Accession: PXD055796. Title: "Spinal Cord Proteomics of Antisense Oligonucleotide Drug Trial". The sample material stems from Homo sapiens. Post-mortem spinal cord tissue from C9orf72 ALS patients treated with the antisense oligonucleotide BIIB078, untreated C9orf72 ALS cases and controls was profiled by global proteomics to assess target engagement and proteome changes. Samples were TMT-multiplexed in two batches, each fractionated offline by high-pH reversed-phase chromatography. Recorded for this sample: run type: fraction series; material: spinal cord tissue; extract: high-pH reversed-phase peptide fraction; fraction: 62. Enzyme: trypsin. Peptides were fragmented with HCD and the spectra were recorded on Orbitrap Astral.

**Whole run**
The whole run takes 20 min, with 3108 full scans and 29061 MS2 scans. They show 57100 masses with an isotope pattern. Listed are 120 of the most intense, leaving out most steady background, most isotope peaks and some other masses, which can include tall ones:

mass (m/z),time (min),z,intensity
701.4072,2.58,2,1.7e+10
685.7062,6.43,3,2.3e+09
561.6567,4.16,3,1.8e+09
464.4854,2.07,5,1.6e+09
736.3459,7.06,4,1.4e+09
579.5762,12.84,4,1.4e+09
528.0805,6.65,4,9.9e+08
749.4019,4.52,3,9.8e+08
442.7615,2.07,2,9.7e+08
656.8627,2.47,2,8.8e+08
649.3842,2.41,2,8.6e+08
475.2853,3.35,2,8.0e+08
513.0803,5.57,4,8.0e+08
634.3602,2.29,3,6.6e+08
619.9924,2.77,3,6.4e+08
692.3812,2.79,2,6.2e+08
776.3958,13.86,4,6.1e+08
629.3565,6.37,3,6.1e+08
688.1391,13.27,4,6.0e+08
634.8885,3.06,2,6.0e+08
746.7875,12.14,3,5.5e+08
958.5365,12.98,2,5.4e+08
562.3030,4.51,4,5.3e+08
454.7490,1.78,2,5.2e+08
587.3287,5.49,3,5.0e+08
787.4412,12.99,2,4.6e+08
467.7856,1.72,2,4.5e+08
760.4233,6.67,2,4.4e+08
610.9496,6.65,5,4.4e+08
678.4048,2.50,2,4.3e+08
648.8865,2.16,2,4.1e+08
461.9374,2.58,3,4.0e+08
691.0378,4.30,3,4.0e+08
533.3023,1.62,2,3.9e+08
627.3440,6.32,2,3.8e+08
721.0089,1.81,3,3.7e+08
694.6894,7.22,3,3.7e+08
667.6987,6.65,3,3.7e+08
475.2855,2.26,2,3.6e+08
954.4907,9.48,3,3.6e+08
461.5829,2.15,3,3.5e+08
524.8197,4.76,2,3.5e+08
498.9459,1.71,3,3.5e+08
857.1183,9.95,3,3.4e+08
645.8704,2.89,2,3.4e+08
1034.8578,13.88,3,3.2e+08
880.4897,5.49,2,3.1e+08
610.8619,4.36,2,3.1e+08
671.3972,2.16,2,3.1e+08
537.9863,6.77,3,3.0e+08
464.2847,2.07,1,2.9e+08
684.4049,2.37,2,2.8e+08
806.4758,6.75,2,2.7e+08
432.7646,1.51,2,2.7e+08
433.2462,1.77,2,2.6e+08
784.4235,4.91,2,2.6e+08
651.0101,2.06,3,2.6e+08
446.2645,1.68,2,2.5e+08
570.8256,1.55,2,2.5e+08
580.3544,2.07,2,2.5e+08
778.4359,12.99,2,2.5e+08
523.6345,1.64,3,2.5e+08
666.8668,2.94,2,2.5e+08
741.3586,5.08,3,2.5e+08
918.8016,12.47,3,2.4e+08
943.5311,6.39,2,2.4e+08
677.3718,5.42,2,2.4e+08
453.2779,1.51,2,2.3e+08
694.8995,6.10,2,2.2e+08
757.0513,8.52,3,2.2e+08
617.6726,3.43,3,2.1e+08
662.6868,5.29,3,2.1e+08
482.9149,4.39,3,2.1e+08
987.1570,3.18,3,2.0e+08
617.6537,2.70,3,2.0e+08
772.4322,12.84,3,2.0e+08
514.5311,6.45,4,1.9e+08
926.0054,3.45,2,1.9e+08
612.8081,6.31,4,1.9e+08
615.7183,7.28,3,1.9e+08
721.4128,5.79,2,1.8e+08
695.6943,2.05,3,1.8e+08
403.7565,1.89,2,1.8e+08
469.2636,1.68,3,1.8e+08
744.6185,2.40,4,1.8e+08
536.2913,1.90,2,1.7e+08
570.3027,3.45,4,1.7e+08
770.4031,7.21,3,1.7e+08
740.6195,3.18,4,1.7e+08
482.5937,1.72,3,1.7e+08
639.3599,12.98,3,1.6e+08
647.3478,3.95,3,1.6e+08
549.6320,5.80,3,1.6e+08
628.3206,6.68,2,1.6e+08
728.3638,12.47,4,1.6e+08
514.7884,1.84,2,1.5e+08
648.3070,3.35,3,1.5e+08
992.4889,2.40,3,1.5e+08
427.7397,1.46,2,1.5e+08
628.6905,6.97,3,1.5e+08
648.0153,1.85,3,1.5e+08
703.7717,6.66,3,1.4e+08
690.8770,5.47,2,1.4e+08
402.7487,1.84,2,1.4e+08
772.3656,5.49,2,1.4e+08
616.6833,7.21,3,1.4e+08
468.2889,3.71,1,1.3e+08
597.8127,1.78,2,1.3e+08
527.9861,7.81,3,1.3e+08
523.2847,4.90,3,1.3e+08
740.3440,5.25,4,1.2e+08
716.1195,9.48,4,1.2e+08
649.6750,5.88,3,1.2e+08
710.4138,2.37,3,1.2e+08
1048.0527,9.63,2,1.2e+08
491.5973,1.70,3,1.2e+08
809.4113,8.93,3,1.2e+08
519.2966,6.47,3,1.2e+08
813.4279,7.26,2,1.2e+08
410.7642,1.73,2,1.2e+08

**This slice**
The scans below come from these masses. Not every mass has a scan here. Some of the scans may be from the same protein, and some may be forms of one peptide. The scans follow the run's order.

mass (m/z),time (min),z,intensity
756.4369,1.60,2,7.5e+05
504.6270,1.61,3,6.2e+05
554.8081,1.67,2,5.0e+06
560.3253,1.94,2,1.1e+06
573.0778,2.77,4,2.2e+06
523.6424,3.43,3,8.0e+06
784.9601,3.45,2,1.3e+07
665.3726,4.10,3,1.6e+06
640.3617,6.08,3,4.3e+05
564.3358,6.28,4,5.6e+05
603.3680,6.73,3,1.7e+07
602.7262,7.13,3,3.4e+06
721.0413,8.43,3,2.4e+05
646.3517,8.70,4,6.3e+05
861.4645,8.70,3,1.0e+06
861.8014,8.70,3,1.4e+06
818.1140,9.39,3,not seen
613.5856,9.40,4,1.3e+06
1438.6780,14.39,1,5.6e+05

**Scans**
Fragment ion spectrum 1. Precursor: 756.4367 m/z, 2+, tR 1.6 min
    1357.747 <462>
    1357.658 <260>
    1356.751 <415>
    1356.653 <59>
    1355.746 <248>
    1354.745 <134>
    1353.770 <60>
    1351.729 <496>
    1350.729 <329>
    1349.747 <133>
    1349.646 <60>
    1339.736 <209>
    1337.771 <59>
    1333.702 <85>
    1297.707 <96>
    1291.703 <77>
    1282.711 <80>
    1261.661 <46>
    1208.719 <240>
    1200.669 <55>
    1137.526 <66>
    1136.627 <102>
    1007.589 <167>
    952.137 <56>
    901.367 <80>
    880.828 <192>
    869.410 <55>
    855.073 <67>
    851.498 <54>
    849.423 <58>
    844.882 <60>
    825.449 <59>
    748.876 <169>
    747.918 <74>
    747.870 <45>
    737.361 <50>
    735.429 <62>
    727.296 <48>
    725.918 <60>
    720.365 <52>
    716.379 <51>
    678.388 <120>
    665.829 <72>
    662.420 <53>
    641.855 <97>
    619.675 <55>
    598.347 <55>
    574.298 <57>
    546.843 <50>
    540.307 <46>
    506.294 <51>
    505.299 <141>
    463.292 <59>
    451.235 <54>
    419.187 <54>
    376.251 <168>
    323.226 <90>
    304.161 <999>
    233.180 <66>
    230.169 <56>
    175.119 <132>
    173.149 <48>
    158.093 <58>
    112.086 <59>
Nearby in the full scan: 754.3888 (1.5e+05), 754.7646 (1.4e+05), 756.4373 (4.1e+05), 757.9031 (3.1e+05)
Ions assigned:
  175.12 y1
  304.16 y2
  419.19 y3
  851.50 y4
  1007.59 y6
  1136.63 y7
  376.25 b1
  505.30 b2
  1208.72 b6
  1337.77 b7
  158.09 y1-NH3
  747.92 precursor-NH3^2
  112.09 immonium R-NH3
Plausible peptides: {"(+304.21)-AEVGK(+304.21)DER": 0.99}
From: Band 4.1-like protein 2 (EPB41L2, O43491)

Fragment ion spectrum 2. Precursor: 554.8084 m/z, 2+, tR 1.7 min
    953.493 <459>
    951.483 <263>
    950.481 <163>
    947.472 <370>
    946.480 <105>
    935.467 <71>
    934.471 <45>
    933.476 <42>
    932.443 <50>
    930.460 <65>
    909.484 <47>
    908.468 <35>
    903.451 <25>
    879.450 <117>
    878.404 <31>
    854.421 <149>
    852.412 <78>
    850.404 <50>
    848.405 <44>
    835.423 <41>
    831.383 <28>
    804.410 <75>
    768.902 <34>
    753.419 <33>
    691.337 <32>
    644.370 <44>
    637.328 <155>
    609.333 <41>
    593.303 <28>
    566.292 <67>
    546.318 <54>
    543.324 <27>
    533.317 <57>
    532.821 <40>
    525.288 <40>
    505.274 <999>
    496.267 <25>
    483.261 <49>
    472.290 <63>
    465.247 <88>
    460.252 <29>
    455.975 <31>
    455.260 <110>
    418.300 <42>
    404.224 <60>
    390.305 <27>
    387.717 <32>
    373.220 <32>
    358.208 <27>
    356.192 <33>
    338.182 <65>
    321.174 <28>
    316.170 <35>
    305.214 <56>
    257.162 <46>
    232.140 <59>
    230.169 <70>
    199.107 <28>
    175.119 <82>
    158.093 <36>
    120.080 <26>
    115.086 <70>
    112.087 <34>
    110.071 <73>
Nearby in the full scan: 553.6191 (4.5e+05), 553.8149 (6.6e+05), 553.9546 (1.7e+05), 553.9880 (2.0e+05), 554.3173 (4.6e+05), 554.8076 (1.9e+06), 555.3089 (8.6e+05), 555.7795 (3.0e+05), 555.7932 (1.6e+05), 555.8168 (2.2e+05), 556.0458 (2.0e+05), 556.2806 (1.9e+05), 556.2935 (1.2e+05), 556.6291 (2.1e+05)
Ions assigned:
  472.29 y4
  543.32 y5
  644.37 y6
  465.25 b1
  566.29 b2
  637.33 b3
  835.42 b5
  496.27 b6^2
  257.16 y2-NH3
  358.21 y3-NH3
  455.26 y4-NH3
  609.33 a3
  112.09 immonium R-NH3
  305.21 cleaved tag
Plausible peptides: {"(+304.21)-C(+57.02)TAPTRV": 0.70, "something else": 0.30}
From: Ankyrin-2 (ANK2, Q01484), if the peptide is right

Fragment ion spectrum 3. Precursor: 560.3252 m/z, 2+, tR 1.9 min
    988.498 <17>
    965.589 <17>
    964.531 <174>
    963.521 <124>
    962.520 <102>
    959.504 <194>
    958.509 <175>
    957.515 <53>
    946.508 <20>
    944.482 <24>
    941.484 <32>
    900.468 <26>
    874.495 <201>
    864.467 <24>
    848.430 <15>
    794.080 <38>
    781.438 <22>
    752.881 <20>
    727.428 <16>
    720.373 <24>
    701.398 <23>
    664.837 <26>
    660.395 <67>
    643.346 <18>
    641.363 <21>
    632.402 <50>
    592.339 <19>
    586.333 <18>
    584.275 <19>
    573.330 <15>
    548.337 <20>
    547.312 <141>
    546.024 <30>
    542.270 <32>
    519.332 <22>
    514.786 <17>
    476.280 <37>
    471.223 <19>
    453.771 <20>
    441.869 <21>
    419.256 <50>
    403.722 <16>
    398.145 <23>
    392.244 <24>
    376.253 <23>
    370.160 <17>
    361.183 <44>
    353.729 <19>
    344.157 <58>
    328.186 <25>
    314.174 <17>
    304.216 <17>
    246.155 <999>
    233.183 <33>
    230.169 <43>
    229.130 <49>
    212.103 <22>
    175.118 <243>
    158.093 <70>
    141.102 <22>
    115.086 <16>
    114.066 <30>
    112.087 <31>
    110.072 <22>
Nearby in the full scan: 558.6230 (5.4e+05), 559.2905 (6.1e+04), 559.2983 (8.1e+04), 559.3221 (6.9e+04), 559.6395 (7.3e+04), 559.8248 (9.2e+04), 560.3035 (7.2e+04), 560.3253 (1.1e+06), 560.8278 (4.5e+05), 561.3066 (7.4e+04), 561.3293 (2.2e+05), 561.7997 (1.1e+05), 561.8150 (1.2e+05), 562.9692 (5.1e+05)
Ions assigned:
  175.12 y1
  246.16 y2
  361.18 y3
  573.33 y5
  701.40 y7
  419.26 b1
  476.28 b2
  547.31 b3
  660.40 b4
  874.50 b6
  158.09 y1-NH3
  229.13 y2-NH3
  344.16 y3-NH3
  314.17 y6-NH3^2
  632.40 a4
  328.19 internal-LVD
  112.09 immonium R-NH3
Plausible peptides: {"(+304.21)-NGALVDAR": 0.99}
From: Ankyrin-2 (ANK2, Q01484)

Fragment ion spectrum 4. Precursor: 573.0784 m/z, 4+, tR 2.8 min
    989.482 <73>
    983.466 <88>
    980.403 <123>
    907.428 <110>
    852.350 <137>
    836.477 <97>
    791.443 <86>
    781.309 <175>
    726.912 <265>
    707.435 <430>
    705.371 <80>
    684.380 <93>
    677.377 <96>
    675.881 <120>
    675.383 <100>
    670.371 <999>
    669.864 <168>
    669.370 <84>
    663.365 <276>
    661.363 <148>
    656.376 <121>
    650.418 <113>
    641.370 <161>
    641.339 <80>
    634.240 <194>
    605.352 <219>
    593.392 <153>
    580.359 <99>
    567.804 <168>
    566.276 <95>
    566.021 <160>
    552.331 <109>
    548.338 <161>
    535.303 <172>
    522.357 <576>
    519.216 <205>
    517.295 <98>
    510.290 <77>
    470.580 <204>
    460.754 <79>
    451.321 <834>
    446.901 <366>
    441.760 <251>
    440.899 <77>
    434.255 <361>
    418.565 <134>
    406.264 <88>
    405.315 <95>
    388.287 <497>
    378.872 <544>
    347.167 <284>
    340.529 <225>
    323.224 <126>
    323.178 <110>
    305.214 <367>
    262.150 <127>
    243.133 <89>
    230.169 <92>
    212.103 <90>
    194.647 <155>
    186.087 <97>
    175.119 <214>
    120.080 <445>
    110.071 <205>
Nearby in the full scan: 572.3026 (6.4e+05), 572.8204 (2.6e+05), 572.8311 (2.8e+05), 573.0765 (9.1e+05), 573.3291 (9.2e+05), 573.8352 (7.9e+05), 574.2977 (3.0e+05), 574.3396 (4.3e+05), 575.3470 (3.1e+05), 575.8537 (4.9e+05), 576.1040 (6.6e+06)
Ions assigned:
  451.32 y1
  522.36 y2
  593.39 y3
  650.42 y4
  707.44 y5
  836.48 y6
  434.26 b1
  535.30 b2
  663.37 b3
  907.43 b5
  670.37 b6^2
  726.91 b7^2
  791.44 b8^2
  517.30 b2-H2O
  661.36 b6-H2O^2
  406.26 a1
  186.09 internal-GGA
  677.38 internal-EDK(+304.21)
  305.21 cleaved tag
Plausible peptides: {"(+304.21)-ETQEDK(+304.21)LEGGAAK(+304.21) isolated at M+1": 0.99}
From: Band 4.1-like protein 2 (EPB41L2, O43491)

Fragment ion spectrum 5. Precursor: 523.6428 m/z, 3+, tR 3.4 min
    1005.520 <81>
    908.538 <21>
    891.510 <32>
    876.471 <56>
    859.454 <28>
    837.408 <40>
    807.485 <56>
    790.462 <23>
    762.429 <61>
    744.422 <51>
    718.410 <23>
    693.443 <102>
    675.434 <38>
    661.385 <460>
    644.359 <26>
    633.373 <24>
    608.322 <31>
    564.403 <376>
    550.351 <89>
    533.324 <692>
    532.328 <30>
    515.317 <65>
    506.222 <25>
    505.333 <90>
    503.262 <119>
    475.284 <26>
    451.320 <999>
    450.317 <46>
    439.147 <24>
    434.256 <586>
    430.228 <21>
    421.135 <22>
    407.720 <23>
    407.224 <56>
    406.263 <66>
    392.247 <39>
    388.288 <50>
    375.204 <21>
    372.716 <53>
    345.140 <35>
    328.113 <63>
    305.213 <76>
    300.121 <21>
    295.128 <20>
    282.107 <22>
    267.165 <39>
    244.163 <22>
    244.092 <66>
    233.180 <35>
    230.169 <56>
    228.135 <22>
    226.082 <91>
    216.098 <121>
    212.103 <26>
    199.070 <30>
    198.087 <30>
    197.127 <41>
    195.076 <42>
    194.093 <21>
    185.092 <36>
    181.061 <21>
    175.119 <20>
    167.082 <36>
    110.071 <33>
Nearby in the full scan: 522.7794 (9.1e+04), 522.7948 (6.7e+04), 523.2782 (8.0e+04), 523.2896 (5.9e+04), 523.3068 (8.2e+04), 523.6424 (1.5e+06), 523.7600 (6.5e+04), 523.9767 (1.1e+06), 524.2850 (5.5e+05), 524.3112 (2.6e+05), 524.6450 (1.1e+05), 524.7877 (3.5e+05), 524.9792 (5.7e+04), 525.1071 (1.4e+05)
Ions assigned:
  451.32 y1
  564.40 y2
  693.44 y3
  807.49 y4
  908.54 y5
  434.26 b1
  533.32 b2
  661.39 b3
  762.43 b4
  876.47 b5
  1005.52 b6
  675.43 y3-H2O
  790.46 y4-NH3
  891.51 y5-NH3
  515.32 b2-H2O
  644.36 b3-NH3
  744.42 b4-H2O
  859.45 b5-NH3
  406.26 a1
  505.33 a2
  198.09 internal-TN-H2O
  216.10 internal-TN
  226.08 internal-NE-H2O
  228.14 internal-VQ
  244.09 internal-NE
  345.14 internal-TNE
  305.21 cleaved tag
Plausible peptides: {"(+304.21)-EVQTNELK(+304.21)": 0.99}
From: Band 4.1-like protein 2 (EPB41L2, O43491)

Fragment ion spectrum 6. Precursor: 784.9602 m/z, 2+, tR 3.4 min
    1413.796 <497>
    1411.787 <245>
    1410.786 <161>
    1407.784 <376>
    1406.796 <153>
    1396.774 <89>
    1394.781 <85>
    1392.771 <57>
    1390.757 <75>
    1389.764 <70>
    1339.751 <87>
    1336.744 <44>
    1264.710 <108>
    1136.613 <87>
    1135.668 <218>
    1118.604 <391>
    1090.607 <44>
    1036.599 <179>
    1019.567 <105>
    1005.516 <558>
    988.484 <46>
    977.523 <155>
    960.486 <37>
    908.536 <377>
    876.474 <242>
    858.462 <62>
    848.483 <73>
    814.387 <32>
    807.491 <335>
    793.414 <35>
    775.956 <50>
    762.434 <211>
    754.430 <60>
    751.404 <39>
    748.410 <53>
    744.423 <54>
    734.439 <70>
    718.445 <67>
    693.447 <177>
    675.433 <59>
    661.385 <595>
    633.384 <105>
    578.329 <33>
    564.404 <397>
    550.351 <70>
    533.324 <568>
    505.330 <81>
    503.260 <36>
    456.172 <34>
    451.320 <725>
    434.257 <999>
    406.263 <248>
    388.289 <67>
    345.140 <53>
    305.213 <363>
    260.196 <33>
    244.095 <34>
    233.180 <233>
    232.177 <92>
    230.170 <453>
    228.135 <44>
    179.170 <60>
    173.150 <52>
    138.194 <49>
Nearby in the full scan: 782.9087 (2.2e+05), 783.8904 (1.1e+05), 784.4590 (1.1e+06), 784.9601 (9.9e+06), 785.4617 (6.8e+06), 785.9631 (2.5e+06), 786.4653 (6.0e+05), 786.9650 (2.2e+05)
Same neutral mass as scan 5, in a different charge state and at about the same time. Shared peaks include scan 5's b4, b5, b6, y1, y2, y3, y4 and y5.
Ions assigned:
  451.32 y1
  564.40 y2
  693.45 y3
  807.49 y4
  908.54 y5
  1036.60 y6
  1135.67 y7
  434.26 b1
  533.32 b2
  661.39 b3
  762.43 b4
  876.47 b5
  1005.52 b6
  1118.60 b7
  675.43 y3-H2O
  1019.57 y6-NH3
  744.42 b4-H2O
  858.46 b5-H2O
  988.48 b6-NH3
  406.26 a1
  505.33 a2
  633.38 a3
  734.44 a4
  848.48 a5
  977.52 a6
  1090.61 a7
  775.96 precursor-H2O^2
  228.14 internal-VQ
  244.10 internal-NE
  345.14 internal-TNE
  305.21 cleaved tag
Plausible peptides: {"(+304.21)-EVQTNELK(+304.21)": 0.99}
From: Band 4.1-like protein 2 (EPB41L2, O43491)

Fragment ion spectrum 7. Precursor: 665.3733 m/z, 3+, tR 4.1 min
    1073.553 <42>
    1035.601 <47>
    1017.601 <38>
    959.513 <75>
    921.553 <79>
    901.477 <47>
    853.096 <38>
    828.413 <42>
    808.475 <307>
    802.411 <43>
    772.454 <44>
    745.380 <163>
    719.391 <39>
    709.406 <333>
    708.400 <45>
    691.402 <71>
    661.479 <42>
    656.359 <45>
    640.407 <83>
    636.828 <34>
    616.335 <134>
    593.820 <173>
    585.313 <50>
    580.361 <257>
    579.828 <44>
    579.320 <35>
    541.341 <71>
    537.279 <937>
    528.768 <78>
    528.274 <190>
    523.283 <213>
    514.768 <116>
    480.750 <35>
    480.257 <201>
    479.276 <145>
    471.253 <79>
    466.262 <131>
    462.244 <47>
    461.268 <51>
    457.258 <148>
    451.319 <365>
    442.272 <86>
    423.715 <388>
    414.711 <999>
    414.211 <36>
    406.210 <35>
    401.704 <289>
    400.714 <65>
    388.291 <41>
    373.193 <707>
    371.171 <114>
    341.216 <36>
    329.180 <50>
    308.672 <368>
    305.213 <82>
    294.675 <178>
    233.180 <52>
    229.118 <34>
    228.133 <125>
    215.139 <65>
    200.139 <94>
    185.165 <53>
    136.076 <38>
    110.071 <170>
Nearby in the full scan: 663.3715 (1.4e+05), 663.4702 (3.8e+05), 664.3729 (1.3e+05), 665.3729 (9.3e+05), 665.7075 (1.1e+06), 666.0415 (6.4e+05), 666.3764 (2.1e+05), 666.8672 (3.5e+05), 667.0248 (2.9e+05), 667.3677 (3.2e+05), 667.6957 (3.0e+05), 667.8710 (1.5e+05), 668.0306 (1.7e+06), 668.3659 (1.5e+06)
Ions assigned:
  451.32 y1
  580.36 y2
  709.41 y3
  808.48 y4
  921.55 y5
  1035.60 y6
  479.28 b2
  616.34 b3
  308.67 b3^2
  745.38 b4
  373.19 b4^2
  423.72 b5^2
  959.51 b6
  480.26 b6^2
  1073.55 b7
  537.28 b7^2
  593.82 b8^2
  691.40 y3-H2O
  1017.60 y6-H2O
  461.27 b2-H2O
  828.41 b5-H2O
  414.71 b5-H2O^2
  471.25 b6-H2O^2
  528.27 b7-H2O^2
  528.77 b7-NH3^2
  585.31 b8-NH3^2
  200.14 internal-LN-CO
  215.14 internal-TL
  228.13 internal-LN
  229.12 internal-VE
  329.18 internal-TLN
  341.22 internal-LNI
  110.07 immonium H
  305.21 cleaved tag
Plausible peptides: {"(+304.21)-SSHETLNIVEEK(+304.21)": 0.99}
From: Band 4.1-like protein 2 (EPB41L2, O43491)

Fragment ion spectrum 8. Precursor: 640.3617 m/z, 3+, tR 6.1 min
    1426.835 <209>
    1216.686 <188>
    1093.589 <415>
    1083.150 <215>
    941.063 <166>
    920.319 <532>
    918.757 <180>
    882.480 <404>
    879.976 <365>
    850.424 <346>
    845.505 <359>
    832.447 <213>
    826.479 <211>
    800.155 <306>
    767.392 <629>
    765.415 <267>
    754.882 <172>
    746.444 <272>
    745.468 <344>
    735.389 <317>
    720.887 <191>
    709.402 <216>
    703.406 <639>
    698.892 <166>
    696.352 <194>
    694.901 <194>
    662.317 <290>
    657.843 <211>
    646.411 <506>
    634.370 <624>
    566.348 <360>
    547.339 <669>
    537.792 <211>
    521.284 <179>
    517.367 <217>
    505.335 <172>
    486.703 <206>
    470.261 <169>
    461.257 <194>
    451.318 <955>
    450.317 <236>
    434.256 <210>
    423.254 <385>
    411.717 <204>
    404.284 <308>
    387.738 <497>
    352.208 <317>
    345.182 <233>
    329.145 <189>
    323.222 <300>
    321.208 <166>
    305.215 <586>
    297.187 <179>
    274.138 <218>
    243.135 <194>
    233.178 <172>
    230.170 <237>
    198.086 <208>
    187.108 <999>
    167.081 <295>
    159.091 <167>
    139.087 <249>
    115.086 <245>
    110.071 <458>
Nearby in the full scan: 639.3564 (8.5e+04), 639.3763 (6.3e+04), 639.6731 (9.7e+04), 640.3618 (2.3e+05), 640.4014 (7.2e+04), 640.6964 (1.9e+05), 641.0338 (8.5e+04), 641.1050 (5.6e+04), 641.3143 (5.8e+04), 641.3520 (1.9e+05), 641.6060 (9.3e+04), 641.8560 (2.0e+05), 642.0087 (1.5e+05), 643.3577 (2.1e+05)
Ions assigned:
  451.32 y1
  566.35 y2
  703.41 y3
  352.21 y3^2
  832.45 y4
  537.79 y6^2
  404.28 b1
  517.37 b2
  845.51 b5
  1216.69 b8
  329.15 internal-QEA
  110.07 immonium H
  305.22 cleaved tag
Plausible peptides: {"(+304.21)-VIQEALEEHDK(+304.21)": 0.95}
From: Isoform 2 of Reticulocalbin-2 (RCN2, Q14257-2) (or a close relative)

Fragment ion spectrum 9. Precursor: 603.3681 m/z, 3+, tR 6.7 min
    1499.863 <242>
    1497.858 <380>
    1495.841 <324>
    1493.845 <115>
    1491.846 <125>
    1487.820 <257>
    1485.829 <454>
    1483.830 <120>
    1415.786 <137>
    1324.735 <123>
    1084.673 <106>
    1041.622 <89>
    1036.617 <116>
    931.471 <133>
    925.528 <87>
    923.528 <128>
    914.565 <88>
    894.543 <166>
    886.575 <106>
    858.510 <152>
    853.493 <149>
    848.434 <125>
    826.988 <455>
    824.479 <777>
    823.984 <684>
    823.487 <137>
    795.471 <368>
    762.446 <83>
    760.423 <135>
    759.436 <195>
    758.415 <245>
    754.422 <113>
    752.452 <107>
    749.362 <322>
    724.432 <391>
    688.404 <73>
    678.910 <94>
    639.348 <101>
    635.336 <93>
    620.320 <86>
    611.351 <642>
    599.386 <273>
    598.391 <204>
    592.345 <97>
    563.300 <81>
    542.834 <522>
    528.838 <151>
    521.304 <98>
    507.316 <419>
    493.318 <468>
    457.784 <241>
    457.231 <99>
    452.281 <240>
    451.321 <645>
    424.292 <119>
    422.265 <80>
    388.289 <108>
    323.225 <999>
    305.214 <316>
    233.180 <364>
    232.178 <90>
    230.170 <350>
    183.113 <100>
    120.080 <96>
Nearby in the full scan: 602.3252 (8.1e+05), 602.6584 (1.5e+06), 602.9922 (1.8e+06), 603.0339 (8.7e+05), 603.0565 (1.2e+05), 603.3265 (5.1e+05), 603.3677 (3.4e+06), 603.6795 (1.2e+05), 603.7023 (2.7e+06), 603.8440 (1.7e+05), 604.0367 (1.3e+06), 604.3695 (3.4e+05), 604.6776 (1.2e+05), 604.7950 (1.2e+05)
Ions assigned:
  451.32 y1
  611.35 y2
  724.43 y3
  795.47 y4
  507.32 b3^2
  1084.67 b4
  542.83 b4^2
  599.39 b5^2
  925.53 y5-NH3
  120.08 immonium F
  305.21 cleaved tag
Plausible peptides: {"(+304.21)-K(+304.21)EFAIC(+57.02)K(+304.21)": 0.95}
From: Isoform 2 of Reticulocalbin-2 (RCN2, Q14257-2)
Probable second peptide in the scan: (+304.21)-EEGEVTVC(+57.02)FK(+304.21), 3+, precursor 602.66. Ions: b2 563.30, y2 598.39, b3 620.32, b4 749.36, y3 758.42, b5 848.43

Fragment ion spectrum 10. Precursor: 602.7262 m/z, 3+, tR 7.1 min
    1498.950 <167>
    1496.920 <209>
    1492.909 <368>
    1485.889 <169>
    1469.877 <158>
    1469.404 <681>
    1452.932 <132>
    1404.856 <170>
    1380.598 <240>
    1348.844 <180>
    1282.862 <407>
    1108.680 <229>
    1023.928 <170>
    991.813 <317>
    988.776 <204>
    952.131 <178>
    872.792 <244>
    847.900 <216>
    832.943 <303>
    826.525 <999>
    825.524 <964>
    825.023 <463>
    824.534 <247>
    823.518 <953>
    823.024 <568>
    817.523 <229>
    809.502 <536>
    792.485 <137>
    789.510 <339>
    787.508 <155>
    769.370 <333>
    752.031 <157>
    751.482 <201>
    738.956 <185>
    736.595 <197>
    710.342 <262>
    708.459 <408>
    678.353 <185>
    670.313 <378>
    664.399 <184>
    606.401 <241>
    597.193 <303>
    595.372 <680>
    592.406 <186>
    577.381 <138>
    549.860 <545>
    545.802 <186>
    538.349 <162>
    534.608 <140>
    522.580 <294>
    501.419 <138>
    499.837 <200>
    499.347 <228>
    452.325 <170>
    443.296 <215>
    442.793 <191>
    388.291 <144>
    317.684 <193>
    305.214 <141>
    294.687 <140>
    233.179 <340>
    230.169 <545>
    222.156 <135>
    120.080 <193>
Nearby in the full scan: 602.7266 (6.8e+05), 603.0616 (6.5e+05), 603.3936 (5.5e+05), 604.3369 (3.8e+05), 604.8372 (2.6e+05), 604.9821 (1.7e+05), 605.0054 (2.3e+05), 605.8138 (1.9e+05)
Ions assigned:
  538.35 y2
  595.37 y3
  708.46 y4
  809.50 y5
  442.79 b2^2
  549.86 b4^2
  606.40 b5^2
  120.08 immonium F
  305.21 cleaved tag
  443.30 b2^2 13C
Plausible peptides: {"(+304.21)-K(+304.21)FLTLGSK(+304.21)": 0.99}
From: Band 4.1-like protein 2 (EPB41L2, O43491) (or a close relative)

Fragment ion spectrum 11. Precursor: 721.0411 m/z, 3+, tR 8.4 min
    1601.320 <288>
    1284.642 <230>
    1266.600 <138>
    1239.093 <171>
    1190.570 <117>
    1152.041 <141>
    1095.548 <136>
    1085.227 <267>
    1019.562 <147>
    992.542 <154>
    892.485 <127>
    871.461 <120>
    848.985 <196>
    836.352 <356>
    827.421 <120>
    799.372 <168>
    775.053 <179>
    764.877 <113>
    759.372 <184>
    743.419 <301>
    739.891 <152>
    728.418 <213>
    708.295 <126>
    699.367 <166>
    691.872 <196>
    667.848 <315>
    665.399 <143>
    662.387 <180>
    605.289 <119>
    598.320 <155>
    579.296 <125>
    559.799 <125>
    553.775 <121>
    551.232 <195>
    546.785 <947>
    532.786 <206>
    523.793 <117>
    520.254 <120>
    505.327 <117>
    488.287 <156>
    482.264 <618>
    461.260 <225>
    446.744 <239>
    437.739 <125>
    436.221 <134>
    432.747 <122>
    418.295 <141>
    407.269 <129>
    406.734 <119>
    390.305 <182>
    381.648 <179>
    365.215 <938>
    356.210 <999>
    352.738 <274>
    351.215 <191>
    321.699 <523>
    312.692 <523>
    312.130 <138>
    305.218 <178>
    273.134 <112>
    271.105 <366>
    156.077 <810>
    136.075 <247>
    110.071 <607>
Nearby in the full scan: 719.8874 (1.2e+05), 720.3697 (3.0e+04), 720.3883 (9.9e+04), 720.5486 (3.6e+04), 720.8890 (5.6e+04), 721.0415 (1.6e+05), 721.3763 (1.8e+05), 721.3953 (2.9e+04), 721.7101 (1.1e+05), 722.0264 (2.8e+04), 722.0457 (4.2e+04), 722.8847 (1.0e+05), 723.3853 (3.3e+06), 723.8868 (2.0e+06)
Ions assigned:
  156.08 y1
  271.11 y2
  598.32 y5
  699.37 y6
  827.42 y7
  418.30 b1
  505.33 b2
  321.70 b3^2
  365.22 b4^2
  892.49 b5
  446.74 b5^2
  482.26 b6^2
  546.79 b7^2
  667.85 b9^2
  312.69 b3-H2O^2
  356.21 b4-H2O^2
  437.74 b5-H2O^2
  390.31 a1
  312.13 internal-SHS
  110.07 immonium H
  136.08 immonium Y
Plausible peptides: {"(+304.21)-ISHSYAEIEQTITLDH": 0.99}
From: Ankyrin-2 (ANK2, Q01484)

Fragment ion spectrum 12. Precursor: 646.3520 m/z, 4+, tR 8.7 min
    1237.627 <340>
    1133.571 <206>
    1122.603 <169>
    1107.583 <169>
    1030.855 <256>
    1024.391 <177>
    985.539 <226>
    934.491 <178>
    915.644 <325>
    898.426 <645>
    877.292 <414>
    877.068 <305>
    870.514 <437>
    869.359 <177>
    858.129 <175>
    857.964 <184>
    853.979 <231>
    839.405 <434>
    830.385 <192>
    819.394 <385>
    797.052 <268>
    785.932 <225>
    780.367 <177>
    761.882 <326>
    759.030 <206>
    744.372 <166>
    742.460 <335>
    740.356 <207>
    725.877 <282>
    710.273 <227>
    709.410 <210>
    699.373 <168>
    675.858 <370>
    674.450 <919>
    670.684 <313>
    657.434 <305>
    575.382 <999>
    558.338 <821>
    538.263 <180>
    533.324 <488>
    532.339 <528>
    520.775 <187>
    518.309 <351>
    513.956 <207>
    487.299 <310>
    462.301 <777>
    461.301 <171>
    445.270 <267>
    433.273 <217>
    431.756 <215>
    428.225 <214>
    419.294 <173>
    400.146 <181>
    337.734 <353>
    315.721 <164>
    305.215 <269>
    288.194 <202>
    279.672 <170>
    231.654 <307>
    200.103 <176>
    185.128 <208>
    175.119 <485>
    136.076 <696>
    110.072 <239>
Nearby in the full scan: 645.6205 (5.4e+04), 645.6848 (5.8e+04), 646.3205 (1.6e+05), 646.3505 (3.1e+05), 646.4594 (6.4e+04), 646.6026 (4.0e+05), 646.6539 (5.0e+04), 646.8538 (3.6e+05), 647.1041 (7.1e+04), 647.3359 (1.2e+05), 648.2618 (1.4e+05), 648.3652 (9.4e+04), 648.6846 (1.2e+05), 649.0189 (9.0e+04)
Ions assigned:
  175.12 y1
  487.30 y4
  558.34 y5
  279.67 y5^2
  742.46 y7
  870.51 y8
  985.54 y9
  1122.60 y10
  1237.63 y11
  675.86 y12^2
  761.88 y14^2
  819.39 y15^2
  898.43 y17^2
  462.30 b1
  231.65 b1^2
  575.38 b2
  288.19 b2^2
  674.45 b3
  337.73 b3^2
  699.37 b17^3
  839.41 y16-NH3^2
  657.43 b3-NH3
  185.13 internal-AL
  200.10 internal-QA
  110.07 immonium H
  305.22 cleaved tag
Plausible peptides: {"(+304.21)-R(+0.98)IVITGDGDIDHDQALAQAIR": 0.90}
From: Band 4.1-like protein 2 (EPB41L2, O43491)

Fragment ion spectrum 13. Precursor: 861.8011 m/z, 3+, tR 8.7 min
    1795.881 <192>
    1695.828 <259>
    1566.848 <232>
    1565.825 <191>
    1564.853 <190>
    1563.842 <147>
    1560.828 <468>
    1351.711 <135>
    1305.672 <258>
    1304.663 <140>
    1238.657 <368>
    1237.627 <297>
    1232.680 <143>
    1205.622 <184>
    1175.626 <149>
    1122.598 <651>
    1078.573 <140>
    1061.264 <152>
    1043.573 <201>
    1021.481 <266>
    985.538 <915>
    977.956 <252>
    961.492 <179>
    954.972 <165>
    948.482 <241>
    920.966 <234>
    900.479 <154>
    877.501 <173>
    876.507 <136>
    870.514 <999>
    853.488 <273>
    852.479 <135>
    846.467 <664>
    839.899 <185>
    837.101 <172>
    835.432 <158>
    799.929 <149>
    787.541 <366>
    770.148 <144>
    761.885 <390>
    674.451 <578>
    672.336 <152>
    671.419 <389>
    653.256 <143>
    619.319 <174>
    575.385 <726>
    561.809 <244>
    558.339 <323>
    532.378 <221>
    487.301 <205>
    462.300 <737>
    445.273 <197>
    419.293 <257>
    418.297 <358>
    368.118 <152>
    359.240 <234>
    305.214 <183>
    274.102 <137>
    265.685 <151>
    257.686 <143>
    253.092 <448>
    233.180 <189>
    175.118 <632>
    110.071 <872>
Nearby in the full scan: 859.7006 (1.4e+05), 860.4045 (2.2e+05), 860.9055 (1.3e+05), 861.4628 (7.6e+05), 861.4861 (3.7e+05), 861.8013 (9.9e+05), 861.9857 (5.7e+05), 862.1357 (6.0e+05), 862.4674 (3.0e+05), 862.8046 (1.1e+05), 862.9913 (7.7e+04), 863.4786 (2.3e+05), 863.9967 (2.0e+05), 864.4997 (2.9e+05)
Ions assigned:
  175.12 y1
  359.24 y3
  487.30 y4
  558.34 y5
  671.42 y6
  870.51 y8
  985.54 y9
  1122.60 y10
  561.81 y10^2
  1237.63 y11
  619.32 y11^2
  761.89 y14^2
  1795.88 y17
  954.97 y18^2
  853.49 y8-NH3
  274.10 internal-TGD
  368.12 internal-DHD
  110.07 immonium H
  305.21 cleaved tag
Plausible peptides: {"(+304.21)-RIVITGDGDIDHDQALAQAIR isolated at M+2": 0.90}
From: Band 4.1-like protein 2 (EPB41L2, O43491)

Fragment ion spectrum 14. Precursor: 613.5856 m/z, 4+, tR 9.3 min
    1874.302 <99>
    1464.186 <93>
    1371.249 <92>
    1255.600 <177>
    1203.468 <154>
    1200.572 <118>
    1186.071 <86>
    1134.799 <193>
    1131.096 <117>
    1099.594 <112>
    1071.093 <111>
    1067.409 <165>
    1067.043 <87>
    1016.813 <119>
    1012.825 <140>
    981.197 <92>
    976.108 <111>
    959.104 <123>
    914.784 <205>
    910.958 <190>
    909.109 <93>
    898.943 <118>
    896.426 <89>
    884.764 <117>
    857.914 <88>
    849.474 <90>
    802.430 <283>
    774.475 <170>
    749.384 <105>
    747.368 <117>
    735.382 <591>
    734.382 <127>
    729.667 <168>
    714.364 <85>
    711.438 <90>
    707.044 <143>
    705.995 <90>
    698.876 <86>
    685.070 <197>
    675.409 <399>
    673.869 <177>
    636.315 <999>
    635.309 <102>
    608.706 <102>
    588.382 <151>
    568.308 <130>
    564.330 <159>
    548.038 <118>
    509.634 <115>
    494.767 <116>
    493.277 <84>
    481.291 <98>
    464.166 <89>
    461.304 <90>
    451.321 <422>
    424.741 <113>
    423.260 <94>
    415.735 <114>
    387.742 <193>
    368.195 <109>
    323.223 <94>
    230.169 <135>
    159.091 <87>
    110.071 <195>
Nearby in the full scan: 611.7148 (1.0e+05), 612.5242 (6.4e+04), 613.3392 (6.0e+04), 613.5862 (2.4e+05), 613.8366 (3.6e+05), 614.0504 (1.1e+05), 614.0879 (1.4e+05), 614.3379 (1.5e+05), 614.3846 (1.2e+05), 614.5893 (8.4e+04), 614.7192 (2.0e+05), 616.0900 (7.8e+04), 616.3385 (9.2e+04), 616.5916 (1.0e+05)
Ions assigned:
  451.32 y1
  588.38 y2
  675.41 y3
  774.48 y4
  387.74 y4^2
  423.26 y5^2
  673.87 y10^2
  802.43 y13^2
  636.32 b3
  735.38 b4
  110.07 immonium H
Plausible peptides: {"(+304.21)-DSEVLSAVADDSLAVSHK(+304.21)": 0.99}
From: Ankyrin-2 (ANK2, Q01484)

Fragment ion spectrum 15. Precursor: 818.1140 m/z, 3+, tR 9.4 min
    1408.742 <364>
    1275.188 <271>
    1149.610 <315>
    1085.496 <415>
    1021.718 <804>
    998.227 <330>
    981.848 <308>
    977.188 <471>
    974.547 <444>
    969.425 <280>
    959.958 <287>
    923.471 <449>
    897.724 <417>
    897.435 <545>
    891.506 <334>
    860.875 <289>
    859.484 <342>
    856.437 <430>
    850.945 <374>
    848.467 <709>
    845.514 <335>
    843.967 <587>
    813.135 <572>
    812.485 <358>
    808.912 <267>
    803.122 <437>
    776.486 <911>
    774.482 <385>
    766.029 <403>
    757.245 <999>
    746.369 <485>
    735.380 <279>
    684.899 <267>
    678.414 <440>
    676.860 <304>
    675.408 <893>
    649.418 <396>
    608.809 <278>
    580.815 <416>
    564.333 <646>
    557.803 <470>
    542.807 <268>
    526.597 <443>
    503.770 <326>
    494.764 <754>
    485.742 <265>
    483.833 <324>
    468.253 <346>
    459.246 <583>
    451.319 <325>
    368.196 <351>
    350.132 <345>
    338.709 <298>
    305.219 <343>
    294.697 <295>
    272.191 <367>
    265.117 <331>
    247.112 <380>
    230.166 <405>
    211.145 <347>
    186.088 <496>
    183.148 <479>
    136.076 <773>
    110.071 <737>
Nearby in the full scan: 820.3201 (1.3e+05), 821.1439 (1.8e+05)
Ions assigned:
  451.32 y1
  294.70 y2^2
  675.41 y3
  774.48 y4
  845.51 y5
  735.38 b4
  848.47 b5
  110.07 immonium H
Plausible peptides: {"(+304.21)-DSEVLSAVADDSLAVSHK(+304.21) isolated at M+1": 0.90}
From: Ankyrin-2 (ANK2, Q01484)

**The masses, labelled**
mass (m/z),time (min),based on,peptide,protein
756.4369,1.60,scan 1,(+304.21)-AEVGK(+304.21)DER,EPB41L2
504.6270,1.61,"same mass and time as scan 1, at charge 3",(+304.21)-AEVGK(+304.21)DER,EPB41L2
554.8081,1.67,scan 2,(+304.21)-C(+57.02)TAPTRV (uncertain),"ANK2, if the peptide is right"
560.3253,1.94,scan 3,(+304.21)-NGALVDAR,ANK2
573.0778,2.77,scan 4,(+304.21)-ETQEDK(+304.21)LEGGAAK(+304.21) isolated at M+1,EPB41L2
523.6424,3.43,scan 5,(+304.21)-EVQTNELK(+304.21),EPB41L2
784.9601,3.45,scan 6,(+304.21)-EVQTNELK(+304.21),EPB41L2
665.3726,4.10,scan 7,(+304.21)-SSHETLNIVEEK(+304.21),EPB41L2
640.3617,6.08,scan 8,(+304.21)-VIQEALEEHDK(+304.21),RCN2 (or a close relative)
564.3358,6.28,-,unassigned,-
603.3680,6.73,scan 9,(+304.21)-K(+304.21)EFAIC(+57.02)K(+304.21),RCN2
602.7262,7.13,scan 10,(+304.21)-K(+304.21)FLTLGSK(+304.21),EPB41L2 (or a close relative)
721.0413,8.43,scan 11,(+304.21)-ISHSYAEIEQTITLDH,ANK2
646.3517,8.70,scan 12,(+304.21)-R(+0.98)IVITGDGDIDHDQALAQAIR,EPB41L2
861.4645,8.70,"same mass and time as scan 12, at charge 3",(+304.21)-R(+0.98)IVITGDGDIDHDQALAQAIR,EPB41L2
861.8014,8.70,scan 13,(+304.21)-RIVITGDGDIDHDQALAQAIR isolated at M+2,EPB41L2
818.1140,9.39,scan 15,(+304.21)-DSEVLSAVADDSLAVSHK(+304.21) isolated at M+1,ANK2
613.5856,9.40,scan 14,(+304.21)-DSEVLSAVADDSLAVSHK(+304.21),ANK2
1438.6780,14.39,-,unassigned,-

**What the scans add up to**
- Scans 1, 4, 5, 6, 7, 10, 12 and 13: 6 peptides of Band 4.1-like protein 2 (EPB41L2, O43491). These scans cover residues 179-191, 196-203, 507-514, 682-693, 696-703 and 957-977 of its 1005 residues. 1 of the peptides could also come from a close relative.
- Scans 3, 11, 14 and 15: 3 peptides of Ankyrin-2 (ANK2, Q01484). These scans cover residues 486-493, 2417-2434 and 3660-3675 of its 3957 residues. Scan 2 may belong here too.
- Scans 8 and 9: 2 peptides of Isoform 2 of Reticulocalbin-2 (RCN2, Q14257-2). These scans cover residues 149-155 and 208-218 of its 335 residues. 1 of the peptides could also come from a close relative.